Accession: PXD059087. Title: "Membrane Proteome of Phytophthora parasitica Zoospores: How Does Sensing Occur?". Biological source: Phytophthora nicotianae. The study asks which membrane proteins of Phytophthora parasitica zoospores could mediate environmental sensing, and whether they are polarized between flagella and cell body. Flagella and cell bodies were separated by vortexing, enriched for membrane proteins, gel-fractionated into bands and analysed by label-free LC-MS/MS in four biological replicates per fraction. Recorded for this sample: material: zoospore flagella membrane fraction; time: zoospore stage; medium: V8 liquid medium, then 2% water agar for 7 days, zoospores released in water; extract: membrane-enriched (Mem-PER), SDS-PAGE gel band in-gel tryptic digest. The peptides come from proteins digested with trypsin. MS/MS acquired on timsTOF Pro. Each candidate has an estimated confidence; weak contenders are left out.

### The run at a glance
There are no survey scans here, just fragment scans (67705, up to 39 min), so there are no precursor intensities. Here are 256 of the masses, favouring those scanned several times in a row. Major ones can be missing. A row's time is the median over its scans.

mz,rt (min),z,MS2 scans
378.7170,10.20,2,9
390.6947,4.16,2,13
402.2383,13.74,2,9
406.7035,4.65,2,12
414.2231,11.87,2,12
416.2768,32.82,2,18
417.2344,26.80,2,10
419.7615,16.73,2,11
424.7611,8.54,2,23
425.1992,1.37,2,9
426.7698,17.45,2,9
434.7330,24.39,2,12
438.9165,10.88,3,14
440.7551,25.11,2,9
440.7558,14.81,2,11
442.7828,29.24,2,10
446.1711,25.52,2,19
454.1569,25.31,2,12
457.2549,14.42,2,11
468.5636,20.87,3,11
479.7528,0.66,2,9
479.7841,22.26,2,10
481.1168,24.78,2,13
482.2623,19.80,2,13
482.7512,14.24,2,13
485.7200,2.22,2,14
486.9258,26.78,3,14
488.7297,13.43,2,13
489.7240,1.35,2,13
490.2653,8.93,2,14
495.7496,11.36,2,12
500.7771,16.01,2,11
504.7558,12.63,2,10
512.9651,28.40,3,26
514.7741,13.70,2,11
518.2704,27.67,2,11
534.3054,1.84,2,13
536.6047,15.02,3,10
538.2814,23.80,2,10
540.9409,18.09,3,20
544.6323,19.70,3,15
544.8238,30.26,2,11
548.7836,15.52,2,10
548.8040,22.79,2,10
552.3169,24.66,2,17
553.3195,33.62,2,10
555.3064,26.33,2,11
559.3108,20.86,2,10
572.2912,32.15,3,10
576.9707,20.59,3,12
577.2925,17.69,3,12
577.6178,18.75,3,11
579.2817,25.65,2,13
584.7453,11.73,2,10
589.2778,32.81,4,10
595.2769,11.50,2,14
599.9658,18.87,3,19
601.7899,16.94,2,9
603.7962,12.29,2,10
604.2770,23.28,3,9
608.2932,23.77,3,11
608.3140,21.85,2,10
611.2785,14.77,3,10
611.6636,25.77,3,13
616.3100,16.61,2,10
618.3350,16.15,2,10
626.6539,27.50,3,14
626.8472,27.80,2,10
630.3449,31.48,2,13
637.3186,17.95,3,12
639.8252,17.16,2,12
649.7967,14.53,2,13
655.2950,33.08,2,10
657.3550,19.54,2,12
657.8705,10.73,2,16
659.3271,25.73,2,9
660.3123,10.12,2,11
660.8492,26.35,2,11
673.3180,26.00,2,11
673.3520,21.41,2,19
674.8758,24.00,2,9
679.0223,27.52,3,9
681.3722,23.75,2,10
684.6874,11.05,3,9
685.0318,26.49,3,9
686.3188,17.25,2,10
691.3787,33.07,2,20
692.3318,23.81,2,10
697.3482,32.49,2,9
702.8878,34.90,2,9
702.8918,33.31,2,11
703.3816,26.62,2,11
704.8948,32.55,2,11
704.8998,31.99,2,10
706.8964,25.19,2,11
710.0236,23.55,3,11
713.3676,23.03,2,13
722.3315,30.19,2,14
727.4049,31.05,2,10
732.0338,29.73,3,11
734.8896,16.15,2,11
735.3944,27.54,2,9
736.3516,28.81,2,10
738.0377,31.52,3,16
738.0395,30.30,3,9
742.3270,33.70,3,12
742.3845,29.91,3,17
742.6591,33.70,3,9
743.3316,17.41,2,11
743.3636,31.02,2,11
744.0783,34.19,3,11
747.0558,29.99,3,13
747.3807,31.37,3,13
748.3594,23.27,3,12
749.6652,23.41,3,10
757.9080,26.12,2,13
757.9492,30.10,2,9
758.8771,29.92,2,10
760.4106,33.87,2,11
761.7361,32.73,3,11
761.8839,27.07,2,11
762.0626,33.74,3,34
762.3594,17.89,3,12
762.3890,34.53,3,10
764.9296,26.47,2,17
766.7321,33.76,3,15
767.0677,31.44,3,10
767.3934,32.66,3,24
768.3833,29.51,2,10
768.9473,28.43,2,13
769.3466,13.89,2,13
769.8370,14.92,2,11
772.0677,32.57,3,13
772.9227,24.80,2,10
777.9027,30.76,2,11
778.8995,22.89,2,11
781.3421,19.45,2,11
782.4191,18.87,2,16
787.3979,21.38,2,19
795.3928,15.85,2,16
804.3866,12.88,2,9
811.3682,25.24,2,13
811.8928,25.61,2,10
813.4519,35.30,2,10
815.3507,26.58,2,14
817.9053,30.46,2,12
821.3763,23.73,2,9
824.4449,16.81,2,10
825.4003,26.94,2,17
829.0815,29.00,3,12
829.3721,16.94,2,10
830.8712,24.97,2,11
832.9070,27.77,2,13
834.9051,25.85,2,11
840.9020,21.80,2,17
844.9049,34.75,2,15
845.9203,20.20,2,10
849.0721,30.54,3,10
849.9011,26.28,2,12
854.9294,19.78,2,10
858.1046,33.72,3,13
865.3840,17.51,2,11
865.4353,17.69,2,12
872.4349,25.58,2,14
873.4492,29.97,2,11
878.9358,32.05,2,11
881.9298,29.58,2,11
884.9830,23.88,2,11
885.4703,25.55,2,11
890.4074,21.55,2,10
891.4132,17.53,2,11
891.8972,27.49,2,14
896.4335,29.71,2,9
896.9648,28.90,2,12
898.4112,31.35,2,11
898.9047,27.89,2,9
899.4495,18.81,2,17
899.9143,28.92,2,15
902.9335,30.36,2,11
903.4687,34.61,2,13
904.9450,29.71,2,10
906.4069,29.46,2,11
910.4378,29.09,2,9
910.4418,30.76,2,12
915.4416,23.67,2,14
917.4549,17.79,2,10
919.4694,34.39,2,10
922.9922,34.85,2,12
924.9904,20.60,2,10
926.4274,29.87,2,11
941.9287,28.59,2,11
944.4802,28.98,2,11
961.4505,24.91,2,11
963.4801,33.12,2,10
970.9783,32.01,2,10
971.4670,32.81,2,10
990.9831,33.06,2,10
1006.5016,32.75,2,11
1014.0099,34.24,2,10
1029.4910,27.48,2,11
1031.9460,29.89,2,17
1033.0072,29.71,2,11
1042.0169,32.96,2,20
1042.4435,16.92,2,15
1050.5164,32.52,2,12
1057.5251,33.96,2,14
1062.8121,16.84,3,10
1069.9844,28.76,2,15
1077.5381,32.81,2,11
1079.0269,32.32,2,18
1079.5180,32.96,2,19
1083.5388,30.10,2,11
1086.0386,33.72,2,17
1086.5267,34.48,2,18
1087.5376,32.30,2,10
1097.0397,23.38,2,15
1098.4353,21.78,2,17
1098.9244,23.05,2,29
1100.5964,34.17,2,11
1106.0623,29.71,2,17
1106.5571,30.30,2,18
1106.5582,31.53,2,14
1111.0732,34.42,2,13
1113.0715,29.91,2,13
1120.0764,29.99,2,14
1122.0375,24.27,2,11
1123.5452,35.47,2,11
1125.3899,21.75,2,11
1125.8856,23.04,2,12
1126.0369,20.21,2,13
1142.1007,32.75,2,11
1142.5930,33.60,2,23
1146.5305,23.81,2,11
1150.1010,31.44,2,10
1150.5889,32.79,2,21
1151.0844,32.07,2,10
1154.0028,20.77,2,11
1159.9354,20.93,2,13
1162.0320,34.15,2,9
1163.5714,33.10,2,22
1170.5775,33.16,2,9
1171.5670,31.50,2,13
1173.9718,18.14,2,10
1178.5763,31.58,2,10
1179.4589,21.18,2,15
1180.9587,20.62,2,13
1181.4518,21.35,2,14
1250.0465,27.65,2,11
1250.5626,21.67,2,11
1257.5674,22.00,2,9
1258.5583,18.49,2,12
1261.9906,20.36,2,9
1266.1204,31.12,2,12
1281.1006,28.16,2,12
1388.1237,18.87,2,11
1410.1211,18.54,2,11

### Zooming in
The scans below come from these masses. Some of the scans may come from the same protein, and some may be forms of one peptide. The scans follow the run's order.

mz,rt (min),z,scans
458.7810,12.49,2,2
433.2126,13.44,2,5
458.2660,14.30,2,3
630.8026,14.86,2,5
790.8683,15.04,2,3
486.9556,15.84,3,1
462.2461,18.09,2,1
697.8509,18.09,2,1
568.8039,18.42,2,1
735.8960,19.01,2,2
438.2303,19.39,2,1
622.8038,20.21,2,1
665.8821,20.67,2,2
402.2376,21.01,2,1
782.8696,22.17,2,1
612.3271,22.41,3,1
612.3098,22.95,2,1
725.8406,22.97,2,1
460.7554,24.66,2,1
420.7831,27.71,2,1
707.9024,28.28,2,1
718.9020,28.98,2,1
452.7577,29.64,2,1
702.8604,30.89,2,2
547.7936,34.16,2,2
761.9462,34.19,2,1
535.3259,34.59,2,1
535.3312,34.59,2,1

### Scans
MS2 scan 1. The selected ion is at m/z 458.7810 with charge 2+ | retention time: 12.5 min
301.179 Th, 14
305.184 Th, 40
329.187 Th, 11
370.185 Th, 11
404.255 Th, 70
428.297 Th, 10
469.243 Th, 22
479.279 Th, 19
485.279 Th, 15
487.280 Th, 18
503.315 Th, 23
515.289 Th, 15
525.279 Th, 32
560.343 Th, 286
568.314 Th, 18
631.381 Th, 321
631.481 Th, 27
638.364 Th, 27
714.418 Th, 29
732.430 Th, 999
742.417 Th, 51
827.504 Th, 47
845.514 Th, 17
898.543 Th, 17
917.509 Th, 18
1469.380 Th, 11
Ions assigned:
305.184 → y3
404.255 → y4
560.343 → y6
631.381 → y7
732.430 → y8
845.514 → y9
714.418 → y8-H2O
827.504 → y9-H2O
ID: AITAGVVSAK, very strong
Source protein: Eukaryotic translation initiation factor 3 subunit M (AM587_10012272, W2MJJ7)

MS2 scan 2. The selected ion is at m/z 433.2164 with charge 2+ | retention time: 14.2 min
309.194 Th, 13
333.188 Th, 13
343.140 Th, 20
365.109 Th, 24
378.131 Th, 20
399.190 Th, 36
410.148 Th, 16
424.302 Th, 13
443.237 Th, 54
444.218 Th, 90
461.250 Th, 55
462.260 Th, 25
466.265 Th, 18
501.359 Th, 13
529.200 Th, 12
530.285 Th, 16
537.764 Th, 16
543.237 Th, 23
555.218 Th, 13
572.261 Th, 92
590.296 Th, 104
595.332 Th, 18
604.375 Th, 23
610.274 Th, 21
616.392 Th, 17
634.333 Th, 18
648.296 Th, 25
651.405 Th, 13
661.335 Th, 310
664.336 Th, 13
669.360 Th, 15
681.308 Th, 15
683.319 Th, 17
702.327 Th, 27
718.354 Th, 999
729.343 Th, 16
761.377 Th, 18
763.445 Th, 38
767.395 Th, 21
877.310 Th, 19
Ions assigned:
333.188 → y2
461.250 → y3
590.296 → y4
661.335 → y5
718.354 → y6
444.218 → y3-NH3
ID: FGAEQWK, very strong
Source protein: Eukaryotic translation initiation factor 3 subunit M (AM587_10012272, W2MJJ7)

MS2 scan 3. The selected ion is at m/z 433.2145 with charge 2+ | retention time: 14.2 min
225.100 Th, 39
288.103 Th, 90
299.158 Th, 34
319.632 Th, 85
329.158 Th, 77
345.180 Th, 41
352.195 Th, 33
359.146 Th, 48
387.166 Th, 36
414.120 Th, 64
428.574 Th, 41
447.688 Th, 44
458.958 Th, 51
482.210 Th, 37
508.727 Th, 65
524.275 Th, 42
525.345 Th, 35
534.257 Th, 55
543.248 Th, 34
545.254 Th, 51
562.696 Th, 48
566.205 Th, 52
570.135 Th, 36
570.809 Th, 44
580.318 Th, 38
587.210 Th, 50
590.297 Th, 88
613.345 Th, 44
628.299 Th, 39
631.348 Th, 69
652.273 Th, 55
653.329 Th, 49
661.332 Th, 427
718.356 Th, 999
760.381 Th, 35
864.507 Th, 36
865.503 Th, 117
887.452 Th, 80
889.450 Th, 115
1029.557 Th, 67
The same precursor as scan 2 and at about the same time. Shared peaks include that scan's y4, y5 and y6.
Ions assigned:
590.297 → y4
661.332 → y5
718.356 → y6
387.166 → b4-H2O
ID: FGAEQWK, strong
Source protein: Eukaryotic translation initiation factor 3 subunit M (AM587_10012272, W2MJJ7)

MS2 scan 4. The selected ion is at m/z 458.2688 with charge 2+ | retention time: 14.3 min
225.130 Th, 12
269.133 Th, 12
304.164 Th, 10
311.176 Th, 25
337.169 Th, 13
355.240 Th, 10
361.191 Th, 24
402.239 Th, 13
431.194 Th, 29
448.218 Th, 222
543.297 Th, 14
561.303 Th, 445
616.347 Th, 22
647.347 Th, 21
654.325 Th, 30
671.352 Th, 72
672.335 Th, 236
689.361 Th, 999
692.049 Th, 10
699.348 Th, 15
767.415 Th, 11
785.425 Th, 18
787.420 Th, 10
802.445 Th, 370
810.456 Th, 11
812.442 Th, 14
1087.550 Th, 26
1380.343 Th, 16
Ions assigned:
304.164 → y2
448.218 → y4
561.303 → y5
689.361 → y7
802.445 → y8
355.240 → b4
431.194 → y4-NH3
543.297 → y5-H2O
671.352 → y7-H2O
672.335 → y7-NH3
785.425 → y8-NH3
ID: LLAGLGSER, very strong
Source protein: Dynein-1, subspecies f (L916_00945, W2JUZ5)

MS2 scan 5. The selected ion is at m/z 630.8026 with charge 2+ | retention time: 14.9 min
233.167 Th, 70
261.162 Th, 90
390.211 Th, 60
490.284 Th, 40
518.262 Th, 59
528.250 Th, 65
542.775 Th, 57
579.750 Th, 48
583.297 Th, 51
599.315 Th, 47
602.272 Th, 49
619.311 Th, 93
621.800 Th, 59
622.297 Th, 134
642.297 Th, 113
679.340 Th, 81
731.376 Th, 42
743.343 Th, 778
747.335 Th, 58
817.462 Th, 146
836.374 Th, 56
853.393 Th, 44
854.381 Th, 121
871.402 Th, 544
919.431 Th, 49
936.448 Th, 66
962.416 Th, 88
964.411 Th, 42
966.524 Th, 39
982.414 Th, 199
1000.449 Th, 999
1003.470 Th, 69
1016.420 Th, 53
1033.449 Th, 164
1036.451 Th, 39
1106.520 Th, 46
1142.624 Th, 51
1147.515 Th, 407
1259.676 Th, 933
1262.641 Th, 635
Ions assigned:
528.250 → y4
642.297 → y5
743.343 → y6
871.402 → y7
1000.449 → y8
1147.515 → y9
261.162 → b2
390.211 → b3
518.262 → b4
619.311 → b5
679.340 → y6-CH4SO
853.393 → y7-H2O
854.381 → y7-NH3
936.448 → y8-CH4SO
233.167 → a2
621.800 → prec-H2O 2+
622.297 → prec-NH3 2+
ID: LFEQTNYM[Oxidation]AK, very strong
Source protein: Dynein-1, subspecies f (L916_00945, W2JUZ5)

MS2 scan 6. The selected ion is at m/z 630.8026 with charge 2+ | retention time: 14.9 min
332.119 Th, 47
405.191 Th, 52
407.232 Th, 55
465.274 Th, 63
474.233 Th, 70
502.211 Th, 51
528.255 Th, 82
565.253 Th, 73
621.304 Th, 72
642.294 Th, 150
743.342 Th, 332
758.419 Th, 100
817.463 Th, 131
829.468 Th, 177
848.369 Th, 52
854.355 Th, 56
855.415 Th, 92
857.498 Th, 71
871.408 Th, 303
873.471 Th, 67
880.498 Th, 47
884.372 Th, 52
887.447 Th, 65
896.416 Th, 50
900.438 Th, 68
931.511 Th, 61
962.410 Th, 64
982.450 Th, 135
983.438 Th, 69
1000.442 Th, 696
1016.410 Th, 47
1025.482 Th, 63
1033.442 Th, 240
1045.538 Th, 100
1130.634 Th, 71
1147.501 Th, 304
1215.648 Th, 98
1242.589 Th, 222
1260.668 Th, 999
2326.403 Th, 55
Same precursor as scan 5 and at about the same time. Shared peaks include that scan's y4, y5, y6, y7, y8 and y9.
Ions assigned:
528.255 → y4
642.294 → y5
743.342 → y6
871.408 → y7
1000.442 → y8
1147.501 → y9
896.416 → b7
565.253 → y9-H2O 2+
ID: LFEQTNYM[Oxidation]AK, very strong
Source protein: Dynein-1, subspecies f (L916_00945, W2JUZ5)

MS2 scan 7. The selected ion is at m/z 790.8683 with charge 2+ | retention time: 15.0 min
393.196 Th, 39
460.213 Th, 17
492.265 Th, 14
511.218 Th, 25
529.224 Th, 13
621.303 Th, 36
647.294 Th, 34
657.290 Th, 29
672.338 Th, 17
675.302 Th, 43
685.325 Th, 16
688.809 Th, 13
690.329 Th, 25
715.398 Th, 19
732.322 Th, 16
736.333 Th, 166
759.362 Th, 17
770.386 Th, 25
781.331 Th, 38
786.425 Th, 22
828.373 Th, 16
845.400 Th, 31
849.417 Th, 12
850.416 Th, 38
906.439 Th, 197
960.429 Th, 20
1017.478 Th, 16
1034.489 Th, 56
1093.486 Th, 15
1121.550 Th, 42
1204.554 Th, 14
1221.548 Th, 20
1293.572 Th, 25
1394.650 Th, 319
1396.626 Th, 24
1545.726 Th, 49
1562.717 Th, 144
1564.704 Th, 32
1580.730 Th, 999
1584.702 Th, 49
Ions assigned:
393.196 → y3
492.265 → y4
621.303 → y5
736.333 → y6
849.417 → y7
906.439 → y8
1034.489 → y9
1293.572 → y12
647.294 → y12 2+
675.302 → b7
732.322 → b8
845.400 → b9
960.429 → b10
672.338 → y6-CH4SO
1017.478 → y9-NH3
688.809 → y13-H2O 2+
529.224 → b6-H2O
657.290 → b7-H2O
828.373 → b9-NH3
1580.730 → prec
ID: SVTGDSQGIDEVM[Oxidation]AR, very strong
Source protein: Dynein-1, subspecies f (L916_00945, W2JUZ5)

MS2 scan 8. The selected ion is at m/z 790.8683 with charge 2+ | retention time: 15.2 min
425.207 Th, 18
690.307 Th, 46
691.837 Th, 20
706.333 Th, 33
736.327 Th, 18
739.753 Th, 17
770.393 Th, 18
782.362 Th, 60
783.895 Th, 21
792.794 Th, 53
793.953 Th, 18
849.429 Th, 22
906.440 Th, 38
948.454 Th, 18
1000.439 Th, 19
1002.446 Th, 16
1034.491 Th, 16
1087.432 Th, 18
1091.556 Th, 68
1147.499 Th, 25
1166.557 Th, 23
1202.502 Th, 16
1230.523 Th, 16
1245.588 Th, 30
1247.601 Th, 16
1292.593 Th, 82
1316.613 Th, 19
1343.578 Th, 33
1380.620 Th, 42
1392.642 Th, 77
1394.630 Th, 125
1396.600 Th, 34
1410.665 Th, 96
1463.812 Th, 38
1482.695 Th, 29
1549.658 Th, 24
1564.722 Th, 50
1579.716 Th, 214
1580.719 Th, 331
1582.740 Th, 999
Same precursor as scan 7 and at about the same time. The peaks in common include scan 7's y6, y7, y8 and y9.
Ions assigned:
736.327 → y6
849.429 → y7
425.207 → y7 2+
906.440 → y8
1034.491 → y9
1394.630 → y13
782.362 → prec-NH3 2+
1580.719 → prec
ID: SVTGDSQGIDEVM[Oxidation]AR, strong
Source protein: Dynein-1, subspecies f (L916_00945, W2JUZ5)

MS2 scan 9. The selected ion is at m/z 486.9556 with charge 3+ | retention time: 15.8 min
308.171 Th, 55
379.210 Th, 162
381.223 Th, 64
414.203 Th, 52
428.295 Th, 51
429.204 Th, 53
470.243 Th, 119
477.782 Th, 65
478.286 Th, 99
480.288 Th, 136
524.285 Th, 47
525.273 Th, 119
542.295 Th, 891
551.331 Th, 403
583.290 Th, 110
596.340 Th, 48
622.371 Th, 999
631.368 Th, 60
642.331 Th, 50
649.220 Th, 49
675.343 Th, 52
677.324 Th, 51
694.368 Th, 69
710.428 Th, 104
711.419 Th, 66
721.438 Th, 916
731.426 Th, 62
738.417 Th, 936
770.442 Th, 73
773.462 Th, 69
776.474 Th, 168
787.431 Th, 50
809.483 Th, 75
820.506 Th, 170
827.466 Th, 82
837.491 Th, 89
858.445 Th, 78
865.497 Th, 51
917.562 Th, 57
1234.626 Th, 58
Ions assigned:
381.223 → y3
480.288 → y4
551.331 → y5
622.371 → y6
721.438 → y7
820.506 → y8
917.562 → y9
542.295 → b5
738.417 → b7
837.491 → b8
524.285 → b5-H2O
525.273 → b5-NH3
308.171 → int AVH
379.210 → int AAVH
414.203 → int NDLA
ID: KNDLAPVVAAVHPK, very strong
Source protein: Eukaryotic translation initiation factor 3 subunit M (AM587_10012272, W2MJJ7)

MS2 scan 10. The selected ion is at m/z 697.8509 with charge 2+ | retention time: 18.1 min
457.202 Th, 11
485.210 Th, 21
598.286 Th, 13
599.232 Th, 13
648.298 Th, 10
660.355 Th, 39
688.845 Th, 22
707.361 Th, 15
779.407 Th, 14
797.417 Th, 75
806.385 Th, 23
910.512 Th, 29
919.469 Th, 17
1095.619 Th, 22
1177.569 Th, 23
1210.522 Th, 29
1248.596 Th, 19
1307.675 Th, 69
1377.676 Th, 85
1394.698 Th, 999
Ions assigned:
660.355 → y6
797.417 → y7
910.512 → y8
1307.675 → y12
485.210 → b5
598.286 → b6
806.385 → b8
919.469 → b9
1177.569 → b11
1248.596 → b12
779.407 → y7-H2O
688.845 → prec-H2O 2+
1394.698 → prec
ID: SPDNALHAIEEAK, very strong
Source protein: Dynein-1, subspecies f (L916_00945, W2JUZ5)

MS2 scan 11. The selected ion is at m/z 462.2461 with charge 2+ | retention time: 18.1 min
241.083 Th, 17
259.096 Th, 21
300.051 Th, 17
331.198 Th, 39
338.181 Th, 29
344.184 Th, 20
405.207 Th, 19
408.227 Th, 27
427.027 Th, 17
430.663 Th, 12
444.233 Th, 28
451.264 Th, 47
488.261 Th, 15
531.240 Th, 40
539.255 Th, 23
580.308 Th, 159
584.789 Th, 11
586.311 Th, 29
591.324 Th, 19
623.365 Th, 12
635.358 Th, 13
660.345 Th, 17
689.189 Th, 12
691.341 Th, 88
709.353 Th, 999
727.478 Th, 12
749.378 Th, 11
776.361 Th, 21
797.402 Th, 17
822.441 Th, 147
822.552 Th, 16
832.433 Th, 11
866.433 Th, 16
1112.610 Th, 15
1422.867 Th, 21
Ions assigned:
338.181 → y2
451.264 → y3
580.308 → y4
709.353 → y5
822.441 → y6
344.184 → b3
586.311 → b5
749.378 → b6
691.341 → y5-H2O
ID: TLEELYR, very strong
Source protein: Carrier domain-containing protein (L917_05321, W2LKW1)

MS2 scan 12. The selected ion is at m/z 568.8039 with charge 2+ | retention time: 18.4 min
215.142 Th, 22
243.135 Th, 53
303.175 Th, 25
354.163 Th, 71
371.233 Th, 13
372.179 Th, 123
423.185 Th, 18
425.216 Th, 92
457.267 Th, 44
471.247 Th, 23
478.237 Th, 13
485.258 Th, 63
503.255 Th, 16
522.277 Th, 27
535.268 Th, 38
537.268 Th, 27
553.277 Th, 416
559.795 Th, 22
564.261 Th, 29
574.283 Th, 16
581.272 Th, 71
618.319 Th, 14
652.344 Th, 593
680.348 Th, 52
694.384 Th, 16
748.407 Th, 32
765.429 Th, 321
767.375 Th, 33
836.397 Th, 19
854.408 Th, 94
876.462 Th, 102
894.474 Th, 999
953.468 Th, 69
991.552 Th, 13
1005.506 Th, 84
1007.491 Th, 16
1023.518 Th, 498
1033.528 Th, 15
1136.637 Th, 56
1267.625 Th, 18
Ions assigned:
425.216 → y3
553.277 → y4
652.344 → y5
765.429 → y6
894.474 → y7
1023.518 → y8
243.135 → b2
372.179 → b3
485.258 → b4
535.268 → y4-H2O
748.407 → y6-NH3
876.462 → y7-H2O
1005.506 → y8-H2O
503.255 → y8-H2O 2+
354.163 → b3-H2O
694.384 → b6-H2O
215.142 → a2
457.267 → a4
559.795 → prec-H2O 2+
471.247 → int EELV
ID: IEELVQSYR, very strong
Source protein: Dynein-1, subspecies f (L916_00945, W2JUZ5)
Likely co-fragmented peptide: ALVSSVYDGAR (2+, m/z 569.30): b4 371.233, y5 581.272, y7 767.375, y8 854.408, y9 953.468

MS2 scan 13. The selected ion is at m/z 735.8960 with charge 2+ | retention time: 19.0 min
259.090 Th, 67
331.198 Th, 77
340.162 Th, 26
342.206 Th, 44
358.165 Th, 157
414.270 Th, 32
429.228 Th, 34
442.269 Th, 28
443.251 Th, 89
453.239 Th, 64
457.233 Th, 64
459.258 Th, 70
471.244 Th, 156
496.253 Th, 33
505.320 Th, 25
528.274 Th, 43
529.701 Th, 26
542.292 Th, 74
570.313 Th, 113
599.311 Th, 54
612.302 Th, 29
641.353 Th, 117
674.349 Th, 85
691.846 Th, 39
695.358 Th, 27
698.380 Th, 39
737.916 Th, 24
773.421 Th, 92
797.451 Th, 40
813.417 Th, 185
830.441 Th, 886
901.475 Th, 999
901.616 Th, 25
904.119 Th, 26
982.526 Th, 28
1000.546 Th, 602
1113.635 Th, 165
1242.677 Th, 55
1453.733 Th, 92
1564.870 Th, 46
Ions assigned:
331.198 → y3
459.258 → y5
674.349 → y7
773.421 → y8
830.441 → y9
901.475 → y10
1000.546 → y11
1113.635 → y12
1242.677 → y13
358.165 → b3
471.244 → b4
570.313 → b5
641.353 → b6
698.380 → b7
797.451 → b8
542.292 → y6-H2O
813.417 → y9-NH3
982.526 → y11-H2O
453.239 → b4-H2O
443.251 → a4
342.206 → int EIV
ID: VEEIVAGVNTGASPK, very strong
Source protein: Dynein-1, subspecies f (L916_00945, W2JUZ5)

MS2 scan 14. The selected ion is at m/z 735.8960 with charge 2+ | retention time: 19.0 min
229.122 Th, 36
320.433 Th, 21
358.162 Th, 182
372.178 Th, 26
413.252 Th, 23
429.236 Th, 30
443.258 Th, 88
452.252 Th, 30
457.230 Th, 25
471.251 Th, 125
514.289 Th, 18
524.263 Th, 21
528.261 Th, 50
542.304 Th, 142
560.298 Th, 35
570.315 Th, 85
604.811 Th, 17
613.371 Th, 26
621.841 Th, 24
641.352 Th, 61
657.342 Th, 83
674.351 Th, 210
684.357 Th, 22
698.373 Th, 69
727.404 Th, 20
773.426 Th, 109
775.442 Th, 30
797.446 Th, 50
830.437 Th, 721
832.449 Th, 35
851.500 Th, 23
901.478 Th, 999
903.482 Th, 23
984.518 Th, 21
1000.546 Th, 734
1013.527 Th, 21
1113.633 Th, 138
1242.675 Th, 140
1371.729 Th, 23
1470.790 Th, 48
The same precursor as scan 13 and at about the same time. Recurring here: that scan's b8, y7, y8, y9, y10, y11, y12 and y13.
Ions assigned:
560.298 → y6
674.351 → y7
773.426 → y8
830.437 → y9
901.478 → y10
1000.546 → y11
1113.633 → y12
1242.675 → y13
621.841 → y13 2+
1371.729 → y14
229.122 → b2
358.162 → b3
471.251 → b4
570.315 → b5
641.352 → b6
698.373 → b7
797.446 → b8
542.304 → y6-H2O
1470.790 → prec
372.178 → int EEI
ID: VEEIVAGVNTGASPK, very strong
Source protein: Dynein-1, subspecies f (L916_00945, W2JUZ5)

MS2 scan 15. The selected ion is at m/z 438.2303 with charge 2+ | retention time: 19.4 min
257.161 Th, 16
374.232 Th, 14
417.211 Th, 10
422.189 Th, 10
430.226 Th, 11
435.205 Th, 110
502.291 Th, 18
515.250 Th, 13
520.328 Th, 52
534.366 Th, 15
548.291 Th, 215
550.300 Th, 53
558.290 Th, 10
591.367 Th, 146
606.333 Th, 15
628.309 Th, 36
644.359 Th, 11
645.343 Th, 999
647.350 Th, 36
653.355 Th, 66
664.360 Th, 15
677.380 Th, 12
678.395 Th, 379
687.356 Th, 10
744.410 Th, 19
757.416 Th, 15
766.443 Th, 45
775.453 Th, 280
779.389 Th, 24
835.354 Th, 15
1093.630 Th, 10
Ions assigned:
435.205 → y3
548.291 → y4
645.343 → y5
744.410 → y6
628.309 → y5-NH3
ID: MVPLMER, very strong
Source protein: Dynein-1, subspecies f (L916_00945, W2JUZ5)

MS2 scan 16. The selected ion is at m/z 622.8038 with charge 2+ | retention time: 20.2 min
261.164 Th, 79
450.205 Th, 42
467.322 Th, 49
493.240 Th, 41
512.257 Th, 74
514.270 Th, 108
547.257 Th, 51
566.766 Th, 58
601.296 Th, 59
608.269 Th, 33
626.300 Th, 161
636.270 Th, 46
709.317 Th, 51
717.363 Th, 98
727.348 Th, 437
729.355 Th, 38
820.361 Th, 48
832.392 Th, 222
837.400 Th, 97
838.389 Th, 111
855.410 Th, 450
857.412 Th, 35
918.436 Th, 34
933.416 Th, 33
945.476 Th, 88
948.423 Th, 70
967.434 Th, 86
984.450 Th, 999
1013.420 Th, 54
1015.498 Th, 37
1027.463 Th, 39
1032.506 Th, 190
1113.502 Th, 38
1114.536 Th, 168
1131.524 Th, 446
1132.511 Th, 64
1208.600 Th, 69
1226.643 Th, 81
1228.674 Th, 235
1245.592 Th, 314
Against scan 5, this peptide measures about 16.00 Da lighter. Recurring here: that scan's b2. Moved by the same mass: that scan's y4 to 512.257, y5 to 626.300, y6 to 727.348, y7 to 855.410, y8 to 984.450.
Ions assigned:
512.257 → y4
626.300 → y5
727.348 → y6
855.410 → y7
984.450 → y8
1131.524 → y9
261.164 → b2
1027.463 → b8
837.400 → y7-H2O
838.389 → y7-NH3
967.434 → y8-NH3
1113.502 → y9-H2O
601.296 → b5-H2O
ID: LFEQTNYMAK, very strong
Source protein: Dynein-1, subspecies f (L916_00945, W2JUZ5)

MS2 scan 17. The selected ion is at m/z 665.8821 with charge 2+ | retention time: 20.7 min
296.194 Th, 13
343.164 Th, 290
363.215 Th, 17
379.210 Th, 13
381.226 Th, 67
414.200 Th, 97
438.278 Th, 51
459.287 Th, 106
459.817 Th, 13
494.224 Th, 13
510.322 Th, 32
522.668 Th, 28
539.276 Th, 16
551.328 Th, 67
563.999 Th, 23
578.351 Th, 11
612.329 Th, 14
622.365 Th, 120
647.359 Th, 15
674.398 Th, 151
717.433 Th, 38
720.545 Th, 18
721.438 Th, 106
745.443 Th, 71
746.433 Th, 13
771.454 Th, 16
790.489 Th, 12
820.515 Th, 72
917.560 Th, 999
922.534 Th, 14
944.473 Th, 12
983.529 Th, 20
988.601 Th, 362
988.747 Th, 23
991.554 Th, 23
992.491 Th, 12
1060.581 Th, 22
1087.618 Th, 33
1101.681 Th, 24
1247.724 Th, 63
Relative to scan 9, the neutral mass is about 128.10 Da lighter. Recurring here: that scan's y3, y5, y6, y7, y8 and y9. Moved by the same mass: scan 9's b5 to 414.200 (b4 here).
Ions assigned:
381.226 → y3
551.328 → y5
622.365 → y6
721.438 → y7
820.515 → y8
917.560 → y9
459.287 → y9 2+
988.601 → y10
1101.681 → y11
343.164 → b3
414.200 → b4
363.215 → y3-H2O
494.224 → b5-NH3
379.210 → int AAVH
ID: NDLAPVVAAVHPK, very strong
Source protein: Eukaryotic translation initiation factor 3 subunit M (AM587_10012272, W2MJJ7)

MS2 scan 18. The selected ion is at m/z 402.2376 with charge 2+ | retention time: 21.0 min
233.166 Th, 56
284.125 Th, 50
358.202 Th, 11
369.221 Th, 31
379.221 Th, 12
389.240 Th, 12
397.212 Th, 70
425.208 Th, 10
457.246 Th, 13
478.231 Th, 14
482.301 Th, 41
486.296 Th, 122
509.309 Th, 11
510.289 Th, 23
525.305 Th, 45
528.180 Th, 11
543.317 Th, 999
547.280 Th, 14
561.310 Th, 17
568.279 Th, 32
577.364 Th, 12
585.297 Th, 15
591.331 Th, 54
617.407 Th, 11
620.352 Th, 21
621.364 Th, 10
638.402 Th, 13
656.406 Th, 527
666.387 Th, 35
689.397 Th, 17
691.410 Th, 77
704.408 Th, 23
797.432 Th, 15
Ions assigned:
389.240 → y3
486.296 → y4
543.317 → y5
656.406 → y6
525.305 → y5-H2O
233.166 → a2
284.125 → int GPE
ID: FLGPELK, very strong
Source protein: Dynein-1, subspecies f (L916_00945, W2JUZ5)

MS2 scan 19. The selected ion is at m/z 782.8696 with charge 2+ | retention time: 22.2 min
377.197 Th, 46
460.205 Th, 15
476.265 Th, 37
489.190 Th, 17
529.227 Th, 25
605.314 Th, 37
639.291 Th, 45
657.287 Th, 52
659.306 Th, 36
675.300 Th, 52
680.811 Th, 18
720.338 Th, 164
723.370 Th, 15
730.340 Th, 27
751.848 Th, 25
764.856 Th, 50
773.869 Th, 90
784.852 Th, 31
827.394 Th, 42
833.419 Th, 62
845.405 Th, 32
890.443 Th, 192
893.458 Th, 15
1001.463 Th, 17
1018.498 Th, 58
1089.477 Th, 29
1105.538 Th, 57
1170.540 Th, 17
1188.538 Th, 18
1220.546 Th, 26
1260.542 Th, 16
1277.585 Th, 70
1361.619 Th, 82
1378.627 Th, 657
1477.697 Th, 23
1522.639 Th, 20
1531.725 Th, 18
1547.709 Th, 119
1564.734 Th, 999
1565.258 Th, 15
Against scan 7, this peptide measures about 16.00 Da lighter. The peaks in common include scan 7's b7 and b9. Shifted by that mass: that scan's y3 to 377.197, y4 to 476.265, y5 to 605.314, y6 to 720.338, y7 to 833.419.
Ions assigned:
377.197 → y3
476.265 → y4
605.314 → y5
720.338 → y6
833.419 → y7
890.443 → y8
1018.498 → y9
1105.538 → y10
1220.546 → y11
1277.585 → y12
639.291 → y12 2+
1378.627 → y13
1477.697 → y14
460.205 → b5
675.300 → b7
845.405 → b9
1089.477 → b11
1188.538 → b12
1001.463 → y9-NH3
1260.542 → y12-NH3
1361.619 → y13-NH3
680.811 → y13-H2O 2+
730.340 → y14-H2O 2+
529.227 → b6-H2O
657.287 → b7-H2O
827.394 → b9-H2O
1170.540 → b12-H2O
773.869 → prec-H2O 2+
1564.734 → prec
ID: SVTGDSQGIDEVMAR, very strong
Source protein: Dynein-1, subspecies f (L916_00945, W2JUZ5)

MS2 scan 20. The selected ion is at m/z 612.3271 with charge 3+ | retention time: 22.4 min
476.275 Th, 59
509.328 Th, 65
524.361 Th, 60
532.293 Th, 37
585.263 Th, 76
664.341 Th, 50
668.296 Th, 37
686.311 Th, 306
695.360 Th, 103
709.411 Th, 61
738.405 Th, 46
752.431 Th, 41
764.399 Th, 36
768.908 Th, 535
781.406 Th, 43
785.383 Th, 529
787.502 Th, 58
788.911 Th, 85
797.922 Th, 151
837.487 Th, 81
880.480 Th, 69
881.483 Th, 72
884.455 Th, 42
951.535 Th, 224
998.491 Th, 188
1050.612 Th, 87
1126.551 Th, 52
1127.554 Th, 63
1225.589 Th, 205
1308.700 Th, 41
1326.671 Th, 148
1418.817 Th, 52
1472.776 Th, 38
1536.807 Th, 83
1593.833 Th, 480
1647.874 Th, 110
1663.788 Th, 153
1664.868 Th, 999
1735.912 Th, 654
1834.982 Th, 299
Ions assigned:
585.263 → y5
686.311 → y6
785.383 → y7
884.455 → y8
998.491 → y9
1126.551 → y10
1326.671 → y12
1536.807 → y14
768.908 → y14 2+
1593.833 → y15
1664.868 → y16
1735.912 → y17
837.487 → b9
951.535 → b10
1050.612 → b11
668.296 → y6-H2O
788.911 → y15-NH3 2+
1834.982 → prec
1127.554 → y10 isotope
ID: VAAGPITVQNVVTDGHEK, very strong
Source protein: Dynein-1, subspecies f (L916_00945, W2JUZ5)

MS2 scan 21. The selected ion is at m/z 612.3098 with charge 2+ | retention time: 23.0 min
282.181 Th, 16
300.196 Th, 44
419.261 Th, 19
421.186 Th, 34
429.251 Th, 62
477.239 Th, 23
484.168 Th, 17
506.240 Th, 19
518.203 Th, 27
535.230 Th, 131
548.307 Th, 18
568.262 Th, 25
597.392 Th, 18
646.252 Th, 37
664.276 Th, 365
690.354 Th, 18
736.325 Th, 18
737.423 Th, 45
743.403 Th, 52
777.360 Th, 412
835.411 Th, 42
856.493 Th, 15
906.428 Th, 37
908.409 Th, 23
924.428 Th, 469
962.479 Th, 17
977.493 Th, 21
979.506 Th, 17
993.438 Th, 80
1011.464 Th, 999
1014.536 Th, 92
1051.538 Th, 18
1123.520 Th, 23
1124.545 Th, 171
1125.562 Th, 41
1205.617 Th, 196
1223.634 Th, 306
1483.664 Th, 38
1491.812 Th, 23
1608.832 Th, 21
Ions assigned:
421.186 → y3
535.230 → y4
664.276 → y5
777.360 → y6
924.428 → y7
1011.464 → y8
506.240 → y8 2+
1124.545 → y9
300.196 → b3
518.203 → y4-NH3
906.428 → y7-H2O
993.438 → y8-H2O
282.181 → b3-H2O
429.251 → b4-H2O
477.239 → int SFIE
ID: VLSFIENC[Carbamidomethyl]NK, very strong
Source protein: Dynein-1, subspecies f (L916_00945, W2JUZ5)

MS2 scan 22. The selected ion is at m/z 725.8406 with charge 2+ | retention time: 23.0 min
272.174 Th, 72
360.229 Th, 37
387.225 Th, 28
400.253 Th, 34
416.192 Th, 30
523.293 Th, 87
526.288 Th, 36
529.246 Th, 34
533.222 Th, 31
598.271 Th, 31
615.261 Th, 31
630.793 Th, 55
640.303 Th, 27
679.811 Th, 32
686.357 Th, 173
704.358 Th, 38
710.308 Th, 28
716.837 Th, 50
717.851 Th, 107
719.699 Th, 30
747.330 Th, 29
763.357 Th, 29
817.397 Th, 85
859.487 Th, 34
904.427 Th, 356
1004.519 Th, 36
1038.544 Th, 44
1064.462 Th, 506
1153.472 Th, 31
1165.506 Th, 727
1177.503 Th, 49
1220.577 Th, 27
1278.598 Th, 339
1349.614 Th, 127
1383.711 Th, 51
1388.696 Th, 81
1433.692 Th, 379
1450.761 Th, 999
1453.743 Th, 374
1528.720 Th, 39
Ions assigned:
360.229 → y3
523.293 → y4
686.357 → y5
817.397 → y6
904.427 → y7
1064.462 → y8
1165.506 → y9
1278.598 → y10
1349.614 → y11
387.225 → b4
630.793 → y10-H2O 2+
529.246 → b5-H2O
747.330 → b7-H2O
716.837 → prec-H2O 2+
ID: TALTC[Carbamidomethyl]SMYYNVK, very strong
Source protein: Carrier domain-containing protein (L917_05321, W2LKW1)

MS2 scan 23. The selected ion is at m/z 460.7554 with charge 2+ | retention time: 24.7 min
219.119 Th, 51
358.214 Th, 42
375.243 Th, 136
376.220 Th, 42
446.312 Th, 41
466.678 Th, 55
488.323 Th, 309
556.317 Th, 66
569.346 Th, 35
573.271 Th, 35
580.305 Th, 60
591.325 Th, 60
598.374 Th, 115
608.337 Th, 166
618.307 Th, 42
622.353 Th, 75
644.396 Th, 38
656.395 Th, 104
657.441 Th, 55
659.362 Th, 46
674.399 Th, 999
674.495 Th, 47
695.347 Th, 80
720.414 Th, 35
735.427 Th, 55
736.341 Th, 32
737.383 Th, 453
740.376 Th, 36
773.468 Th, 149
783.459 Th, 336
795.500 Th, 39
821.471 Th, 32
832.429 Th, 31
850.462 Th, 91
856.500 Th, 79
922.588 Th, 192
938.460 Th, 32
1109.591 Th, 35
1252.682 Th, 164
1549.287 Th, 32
Ions assigned:
488.323 → y4
674.399 → y5
773.468 → y6
659.362 → b5
358.214 → y3-NH3
656.395 → y5-H2O
219.119 → a2
ID: M[Oxidation]VWIISR, very strong
Source protein: Dynein-1, subspecies f (L916_00945, W2JUZ5)

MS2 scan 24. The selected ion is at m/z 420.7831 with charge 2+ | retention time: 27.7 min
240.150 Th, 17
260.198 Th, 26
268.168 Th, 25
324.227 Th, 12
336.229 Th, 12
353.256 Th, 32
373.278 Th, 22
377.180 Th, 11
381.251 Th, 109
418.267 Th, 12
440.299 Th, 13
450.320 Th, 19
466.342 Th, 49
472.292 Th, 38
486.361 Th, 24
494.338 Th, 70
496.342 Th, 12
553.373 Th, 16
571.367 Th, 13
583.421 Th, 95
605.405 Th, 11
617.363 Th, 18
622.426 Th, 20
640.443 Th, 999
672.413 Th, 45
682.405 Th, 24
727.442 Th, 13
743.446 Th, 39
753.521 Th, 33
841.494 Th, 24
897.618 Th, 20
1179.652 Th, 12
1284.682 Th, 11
Ions assigned:
260.198 → y2
373.278 → y3
486.361 → y4
583.421 → y5
640.443 → y6
753.521 → y7
268.168 → int IGP
324.227 → int PLL
381.251 → int IGPL
ID: SIGPLLIK, very strong
Source protein: Dynein-1, subspecies f (L916_00945, W2JUZ5)

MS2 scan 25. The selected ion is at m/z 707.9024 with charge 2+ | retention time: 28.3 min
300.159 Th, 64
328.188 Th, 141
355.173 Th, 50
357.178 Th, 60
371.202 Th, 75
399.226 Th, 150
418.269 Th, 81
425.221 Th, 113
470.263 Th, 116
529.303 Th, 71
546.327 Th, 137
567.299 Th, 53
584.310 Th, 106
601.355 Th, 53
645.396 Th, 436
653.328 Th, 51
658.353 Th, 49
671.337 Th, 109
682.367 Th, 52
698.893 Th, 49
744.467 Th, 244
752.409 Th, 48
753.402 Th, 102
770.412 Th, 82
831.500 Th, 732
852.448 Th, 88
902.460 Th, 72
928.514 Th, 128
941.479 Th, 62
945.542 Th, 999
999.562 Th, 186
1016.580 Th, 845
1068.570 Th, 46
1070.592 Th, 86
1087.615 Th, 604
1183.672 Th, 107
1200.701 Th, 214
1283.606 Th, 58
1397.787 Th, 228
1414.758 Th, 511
Ions assigned:
418.269 → y4
546.327 → y5
645.396 → y6
744.467 → y7
831.500 → y8
945.542 → y9
1016.580 → y10
1087.615 → y11
1200.701 → y12
328.188 → b3
399.226 → b4
470.263 → b5
584.310 → b6
671.337 → b7
770.412 → b8
1068.570 → b11
529.303 → y5-NH3
928.514 → y9-NH3
999.562 → y10-NH3
1070.592 → y11-NH3
1183.672 → y12-NH3
653.328 → b7-H2O
852.448 → b9-NH3
698.893 → prec-H2O 2+
300.159 → int DLA
ID: VDLAANSVVQASLK, very strong
Source protein: Eukaryotic translation initiation factor 3 subunit M (AM587_10012272, W2MJJ7)

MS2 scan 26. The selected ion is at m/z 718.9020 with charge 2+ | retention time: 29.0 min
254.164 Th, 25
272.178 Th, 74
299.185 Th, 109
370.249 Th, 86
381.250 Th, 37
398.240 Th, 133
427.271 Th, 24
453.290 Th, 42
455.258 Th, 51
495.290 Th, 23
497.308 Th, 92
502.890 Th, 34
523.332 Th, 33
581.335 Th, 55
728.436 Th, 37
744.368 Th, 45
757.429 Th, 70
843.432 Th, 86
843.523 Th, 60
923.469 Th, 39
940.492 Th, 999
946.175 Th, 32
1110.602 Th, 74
Ions assigned:
744.368 → y6
843.432 → y7
940.492 → y8
1110.602 → y10
398.240 → b5
497.308 → b6
923.469 → y8-NH3
ID: AGVVAVPVYPPDPR, strong
Source protein: Carrier domain-containing protein (L917_05321, W2LKW1)

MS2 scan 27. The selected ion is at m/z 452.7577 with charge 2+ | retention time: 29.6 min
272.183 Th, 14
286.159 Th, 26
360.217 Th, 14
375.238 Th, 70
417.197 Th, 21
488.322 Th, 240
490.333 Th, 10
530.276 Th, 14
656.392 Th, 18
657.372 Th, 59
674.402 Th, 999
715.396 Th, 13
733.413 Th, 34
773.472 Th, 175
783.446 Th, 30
Against scan 23, the neutral mass is about 16.00 Da lighter. The peaks in common include scan 23's y4, y5 and y6.
Ions assigned:
375.238 → y3
488.322 → y4
674.402 → y5
773.472 → y6
417.197 → b3
656.392 → y5-H2O
657.372 → y5-NH3
286.159 → int VW
ID: MVWIISR, very strong
Source protein: Dynein-1, subspecies f (L916_00945, W2JUZ5)

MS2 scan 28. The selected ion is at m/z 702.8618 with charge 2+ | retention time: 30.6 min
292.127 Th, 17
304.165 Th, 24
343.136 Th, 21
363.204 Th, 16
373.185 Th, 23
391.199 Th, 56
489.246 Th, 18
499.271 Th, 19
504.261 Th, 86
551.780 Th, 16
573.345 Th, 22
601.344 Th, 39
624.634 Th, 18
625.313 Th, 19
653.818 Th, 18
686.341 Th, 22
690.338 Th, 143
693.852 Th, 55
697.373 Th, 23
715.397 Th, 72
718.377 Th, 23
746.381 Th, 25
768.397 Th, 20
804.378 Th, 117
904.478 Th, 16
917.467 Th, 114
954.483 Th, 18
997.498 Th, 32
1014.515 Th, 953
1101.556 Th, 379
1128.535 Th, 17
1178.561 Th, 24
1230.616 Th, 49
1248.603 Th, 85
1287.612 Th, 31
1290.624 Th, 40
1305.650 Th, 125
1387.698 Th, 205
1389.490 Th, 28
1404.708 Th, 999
Ions assigned:
504.261 → y4
690.338 → y5
804.378 → y6
917.467 → y7
1014.515 → y8
1101.556 → y9
1248.603 → y10
1305.650 → y11
304.165 → b3
391.199 → b4
601.344 → b6
715.397 → b7
1230.616 → y10-H2O
1287.612 → y11-H2O
373.185 → b4-H2O
697.373 → b7-H2O
997.498 → b9-H2O
363.204 → a4
573.345 → a6
693.852 → prec-H2O 2+
1404.708 → prec
625.313 → int PLNWN
ID: VGFSPLNWNSQR, very strong
Source protein: Dynein-1, subspecies f (L916_00945, W2JUZ5)

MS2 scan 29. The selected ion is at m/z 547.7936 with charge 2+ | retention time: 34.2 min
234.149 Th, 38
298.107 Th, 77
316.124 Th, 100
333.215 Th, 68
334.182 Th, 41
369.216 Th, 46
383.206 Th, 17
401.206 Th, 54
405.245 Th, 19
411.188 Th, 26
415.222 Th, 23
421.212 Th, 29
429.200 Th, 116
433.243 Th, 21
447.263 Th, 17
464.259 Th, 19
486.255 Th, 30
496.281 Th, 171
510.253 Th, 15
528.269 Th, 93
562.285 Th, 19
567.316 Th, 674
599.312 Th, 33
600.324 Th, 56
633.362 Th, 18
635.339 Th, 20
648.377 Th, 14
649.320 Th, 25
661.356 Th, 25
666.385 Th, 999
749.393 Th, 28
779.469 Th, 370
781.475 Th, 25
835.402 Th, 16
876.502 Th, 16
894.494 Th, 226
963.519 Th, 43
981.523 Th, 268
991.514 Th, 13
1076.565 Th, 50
Ions assigned:
234.149 → y2
333.215 → y3
496.281 → y4
567.316 → y5
666.385 → y6
779.469 → y7
894.494 → y8
981.523 → y9
429.200 → b4
528.269 → b5
599.312 → b6
648.377 → y6-H2O
963.519 → y9-H2O
298.107 → b3-H2O
411.188 → b4-H2O
510.253 → b5-H2O
401.206 → a4
415.222 → int SDLV
421.212 → int AYVS
433.243 → int VAYV
447.263 → int LVAY
ID: [Acetyl]-ASDLVAYVSK, very strong
Source protein: Eukaryotic translation initiation factor 3 subunit M (AM587_10012272, W2MJJ7)

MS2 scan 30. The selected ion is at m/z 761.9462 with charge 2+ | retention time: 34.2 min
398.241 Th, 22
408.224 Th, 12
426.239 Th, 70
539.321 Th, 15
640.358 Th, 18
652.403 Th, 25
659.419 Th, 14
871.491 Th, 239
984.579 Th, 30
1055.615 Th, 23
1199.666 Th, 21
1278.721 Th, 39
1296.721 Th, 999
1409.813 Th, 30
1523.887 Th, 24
Ions assigned:
659.419 → y6
871.491 → y8
984.579 → y9
1055.615 → y10
1199.666 → y12
1296.721 → y13
1409.813 → y14
539.321 → b6
652.403 → b7
1278.721 → y13-H2O
640.358 → y13-NH3 2+
426.239 → int PGSAL
ID: LLPGSALPDLTANIK, very strong
Source protein: Eukaryotic translation initiation factor 3 subunit M (AM587_10012272, W2MJJ7)

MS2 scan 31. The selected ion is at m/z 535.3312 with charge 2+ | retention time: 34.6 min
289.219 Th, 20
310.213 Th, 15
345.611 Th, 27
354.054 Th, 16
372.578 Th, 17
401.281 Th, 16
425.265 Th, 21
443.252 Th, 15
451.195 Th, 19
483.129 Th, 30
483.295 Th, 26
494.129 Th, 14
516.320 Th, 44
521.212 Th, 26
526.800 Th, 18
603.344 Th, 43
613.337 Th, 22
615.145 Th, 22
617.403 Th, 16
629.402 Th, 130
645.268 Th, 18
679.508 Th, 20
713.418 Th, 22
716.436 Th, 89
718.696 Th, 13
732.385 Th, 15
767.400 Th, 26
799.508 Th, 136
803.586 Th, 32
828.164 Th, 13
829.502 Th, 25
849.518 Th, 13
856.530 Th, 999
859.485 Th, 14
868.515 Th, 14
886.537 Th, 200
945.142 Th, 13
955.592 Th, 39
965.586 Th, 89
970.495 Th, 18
Ions assigned:
401.281 → y3
516.320 → y4
629.402 → y5
799.508 → y7
856.530 → y8
955.592 → y9
526.800 → prec-NH3 2+
ID: NVGGLLDIIR, strong
Source protein: Eukaryotic translation initiation factor 3 subunit M (AM587_10012272, W2MJJ7)

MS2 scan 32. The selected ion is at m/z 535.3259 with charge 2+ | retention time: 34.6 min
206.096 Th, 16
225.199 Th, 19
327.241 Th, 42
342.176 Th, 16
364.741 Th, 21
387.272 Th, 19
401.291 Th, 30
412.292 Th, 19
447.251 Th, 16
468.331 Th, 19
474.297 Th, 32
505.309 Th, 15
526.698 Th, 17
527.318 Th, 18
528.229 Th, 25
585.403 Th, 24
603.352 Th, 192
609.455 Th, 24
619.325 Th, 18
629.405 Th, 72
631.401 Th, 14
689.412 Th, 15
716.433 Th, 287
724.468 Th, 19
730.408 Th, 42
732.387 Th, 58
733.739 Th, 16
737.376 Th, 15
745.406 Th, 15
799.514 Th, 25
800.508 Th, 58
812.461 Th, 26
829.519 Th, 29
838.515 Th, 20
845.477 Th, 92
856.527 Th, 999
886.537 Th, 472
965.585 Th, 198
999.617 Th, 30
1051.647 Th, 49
Same precursor as scan 31 and at about the same time. Shared peaks include that scan's y3, y5, y7 and y8.
Ions assigned:
401.291 → y3
629.405 → y5
799.514 → y7
856.527 → y8
724.468 → y6-H2O
838.515 → y8-H2O
ID: NVGGLLDIIR, strong
Source protein: Eukaryotic translation initiation factor 3 subunit M (AM587_10012272, W2MJJ7)

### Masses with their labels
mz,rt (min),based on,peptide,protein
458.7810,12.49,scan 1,AITAGVVSAK,Eukaryotic translation initiation factor 3 subunit M (W2MJJ7)
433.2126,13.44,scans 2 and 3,FGAEQWK,Eukaryotic translation initiation factor 3 subunit M (W2MJJ7)
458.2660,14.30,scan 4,LLAGLGSER,"Dynein-1, subspecies f (W2JUZ5)"
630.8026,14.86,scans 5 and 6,LFEQTNYM[Oxidation]AK,"Dynein-1, subspecies f (W2JUZ5)"
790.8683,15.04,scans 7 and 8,SVTGDSQGIDEVM[Oxidation]AR,"Dynein-1, subspecies f (W2JUZ5)"
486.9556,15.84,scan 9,KNDLAPVVAAVHPK,Eukaryotic translation initiation factor 3 subunit M (W2MJJ7)
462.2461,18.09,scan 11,TLEELYR,Carrier domain-containing protein (W2LKW1)
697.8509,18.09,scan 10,SPDNALHAIEEAK,"Dynein-1, subspecies f (W2JUZ5)"
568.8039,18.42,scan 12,IEELVQSYR,"Dynein-1, subspecies f (W2JUZ5)"
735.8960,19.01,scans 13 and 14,VEEIVAGVNTGASPK,"Dynein-1, subspecies f (W2JUZ5)"
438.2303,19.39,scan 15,MVPLMER,"Dynein-1, subspecies f (W2JUZ5)"
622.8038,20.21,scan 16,LFEQTNYMAK,"Dynein-1, subspecies f (W2JUZ5)"
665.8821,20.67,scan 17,NDLAPVVAAVHPK,Eukaryotic translation initiation factor 3 subunit M (W2MJJ7)
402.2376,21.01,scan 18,FLGPELK,"Dynein-1, subspecies f (W2JUZ5)"
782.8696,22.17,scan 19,SVTGDSQGIDEVMAR,"Dynein-1, subspecies f (W2JUZ5)"
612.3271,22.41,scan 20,VAAGPITVQNVVTDGHEK,"Dynein-1, subspecies f (W2JUZ5)"
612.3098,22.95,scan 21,VLSFIENC[Carbamidomethyl]NK,"Dynein-1, subspecies f (W2JUZ5)"
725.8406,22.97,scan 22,TALTC[Carbamidomethyl]SMYYNVK,Carrier domain-containing protein (W2LKW1)
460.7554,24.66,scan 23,M[Oxidation]VWIISR,"Dynein-1, subspecies f (W2JUZ5)"
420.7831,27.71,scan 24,SIGPLLIK,"Dynein-1, subspecies f (W2JUZ5)"
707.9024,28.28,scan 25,VDLAANSVVQASLK,Eukaryotic translation initiation factor 3 subunit M (W2MJJ7)
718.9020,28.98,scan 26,AGVVAVPVYPPDPR,Carrier domain-containing protein (W2LKW1)
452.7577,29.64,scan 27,MVWIISR,"Dynein-1, subspecies f (W2JUZ5)"
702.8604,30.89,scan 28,VGFSPLNWNSQR,"Dynein-1, subspecies f (W2JUZ5)"
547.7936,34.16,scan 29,[Acetyl]-ASDLVAYVSK,Eukaryotic translation initiation factor 3 subunit M (W2MJJ7)
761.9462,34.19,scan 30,LLPGSALPDLTANIK,Eukaryotic translation initiation factor 3 subunit M (W2MJJ7)
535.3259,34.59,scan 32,NVGGLLDIIR,Eukaryotic translation initiation factor 3 subunit M (W2MJJ7)
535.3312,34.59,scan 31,NVGGLLDIIR,Eukaryotic translation initiation factor 3 subunit M (W2MJJ7)

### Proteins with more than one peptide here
- Scans 1, 2, 3, 9, 17, 25, 29, 30, 31 and 32: 8 peptides of Eukaryotic translation initiation factor 3 subunit M (AM587_10012272, W2MJJ7). These scans cover residues 2-40, 211-224, 306-315, 333-339 and 351-360 of its 369 residues.
- Scans 4, 5, 6, 7, 8, 10, 12, 13, 14, 15, 16, 18, 19, 20, 21, 23, 24, 27 and 28: 13 peptides of Dynein-1, subspecies f (L916_00945, W2JUZ5). These scans cover residues 158-175, 418-424, 432-438, 460-472, 505-514, 532-553, 850-871, 931-962 and 3489-3497 of its 4654 residues.
- Scans 11, 22 and 26: 3 peptides of Carrier domain-containing protein (L917_05321, W2LKW1). These scans cover residues 90-103, 123-134 and 596-602 of its 755 residues.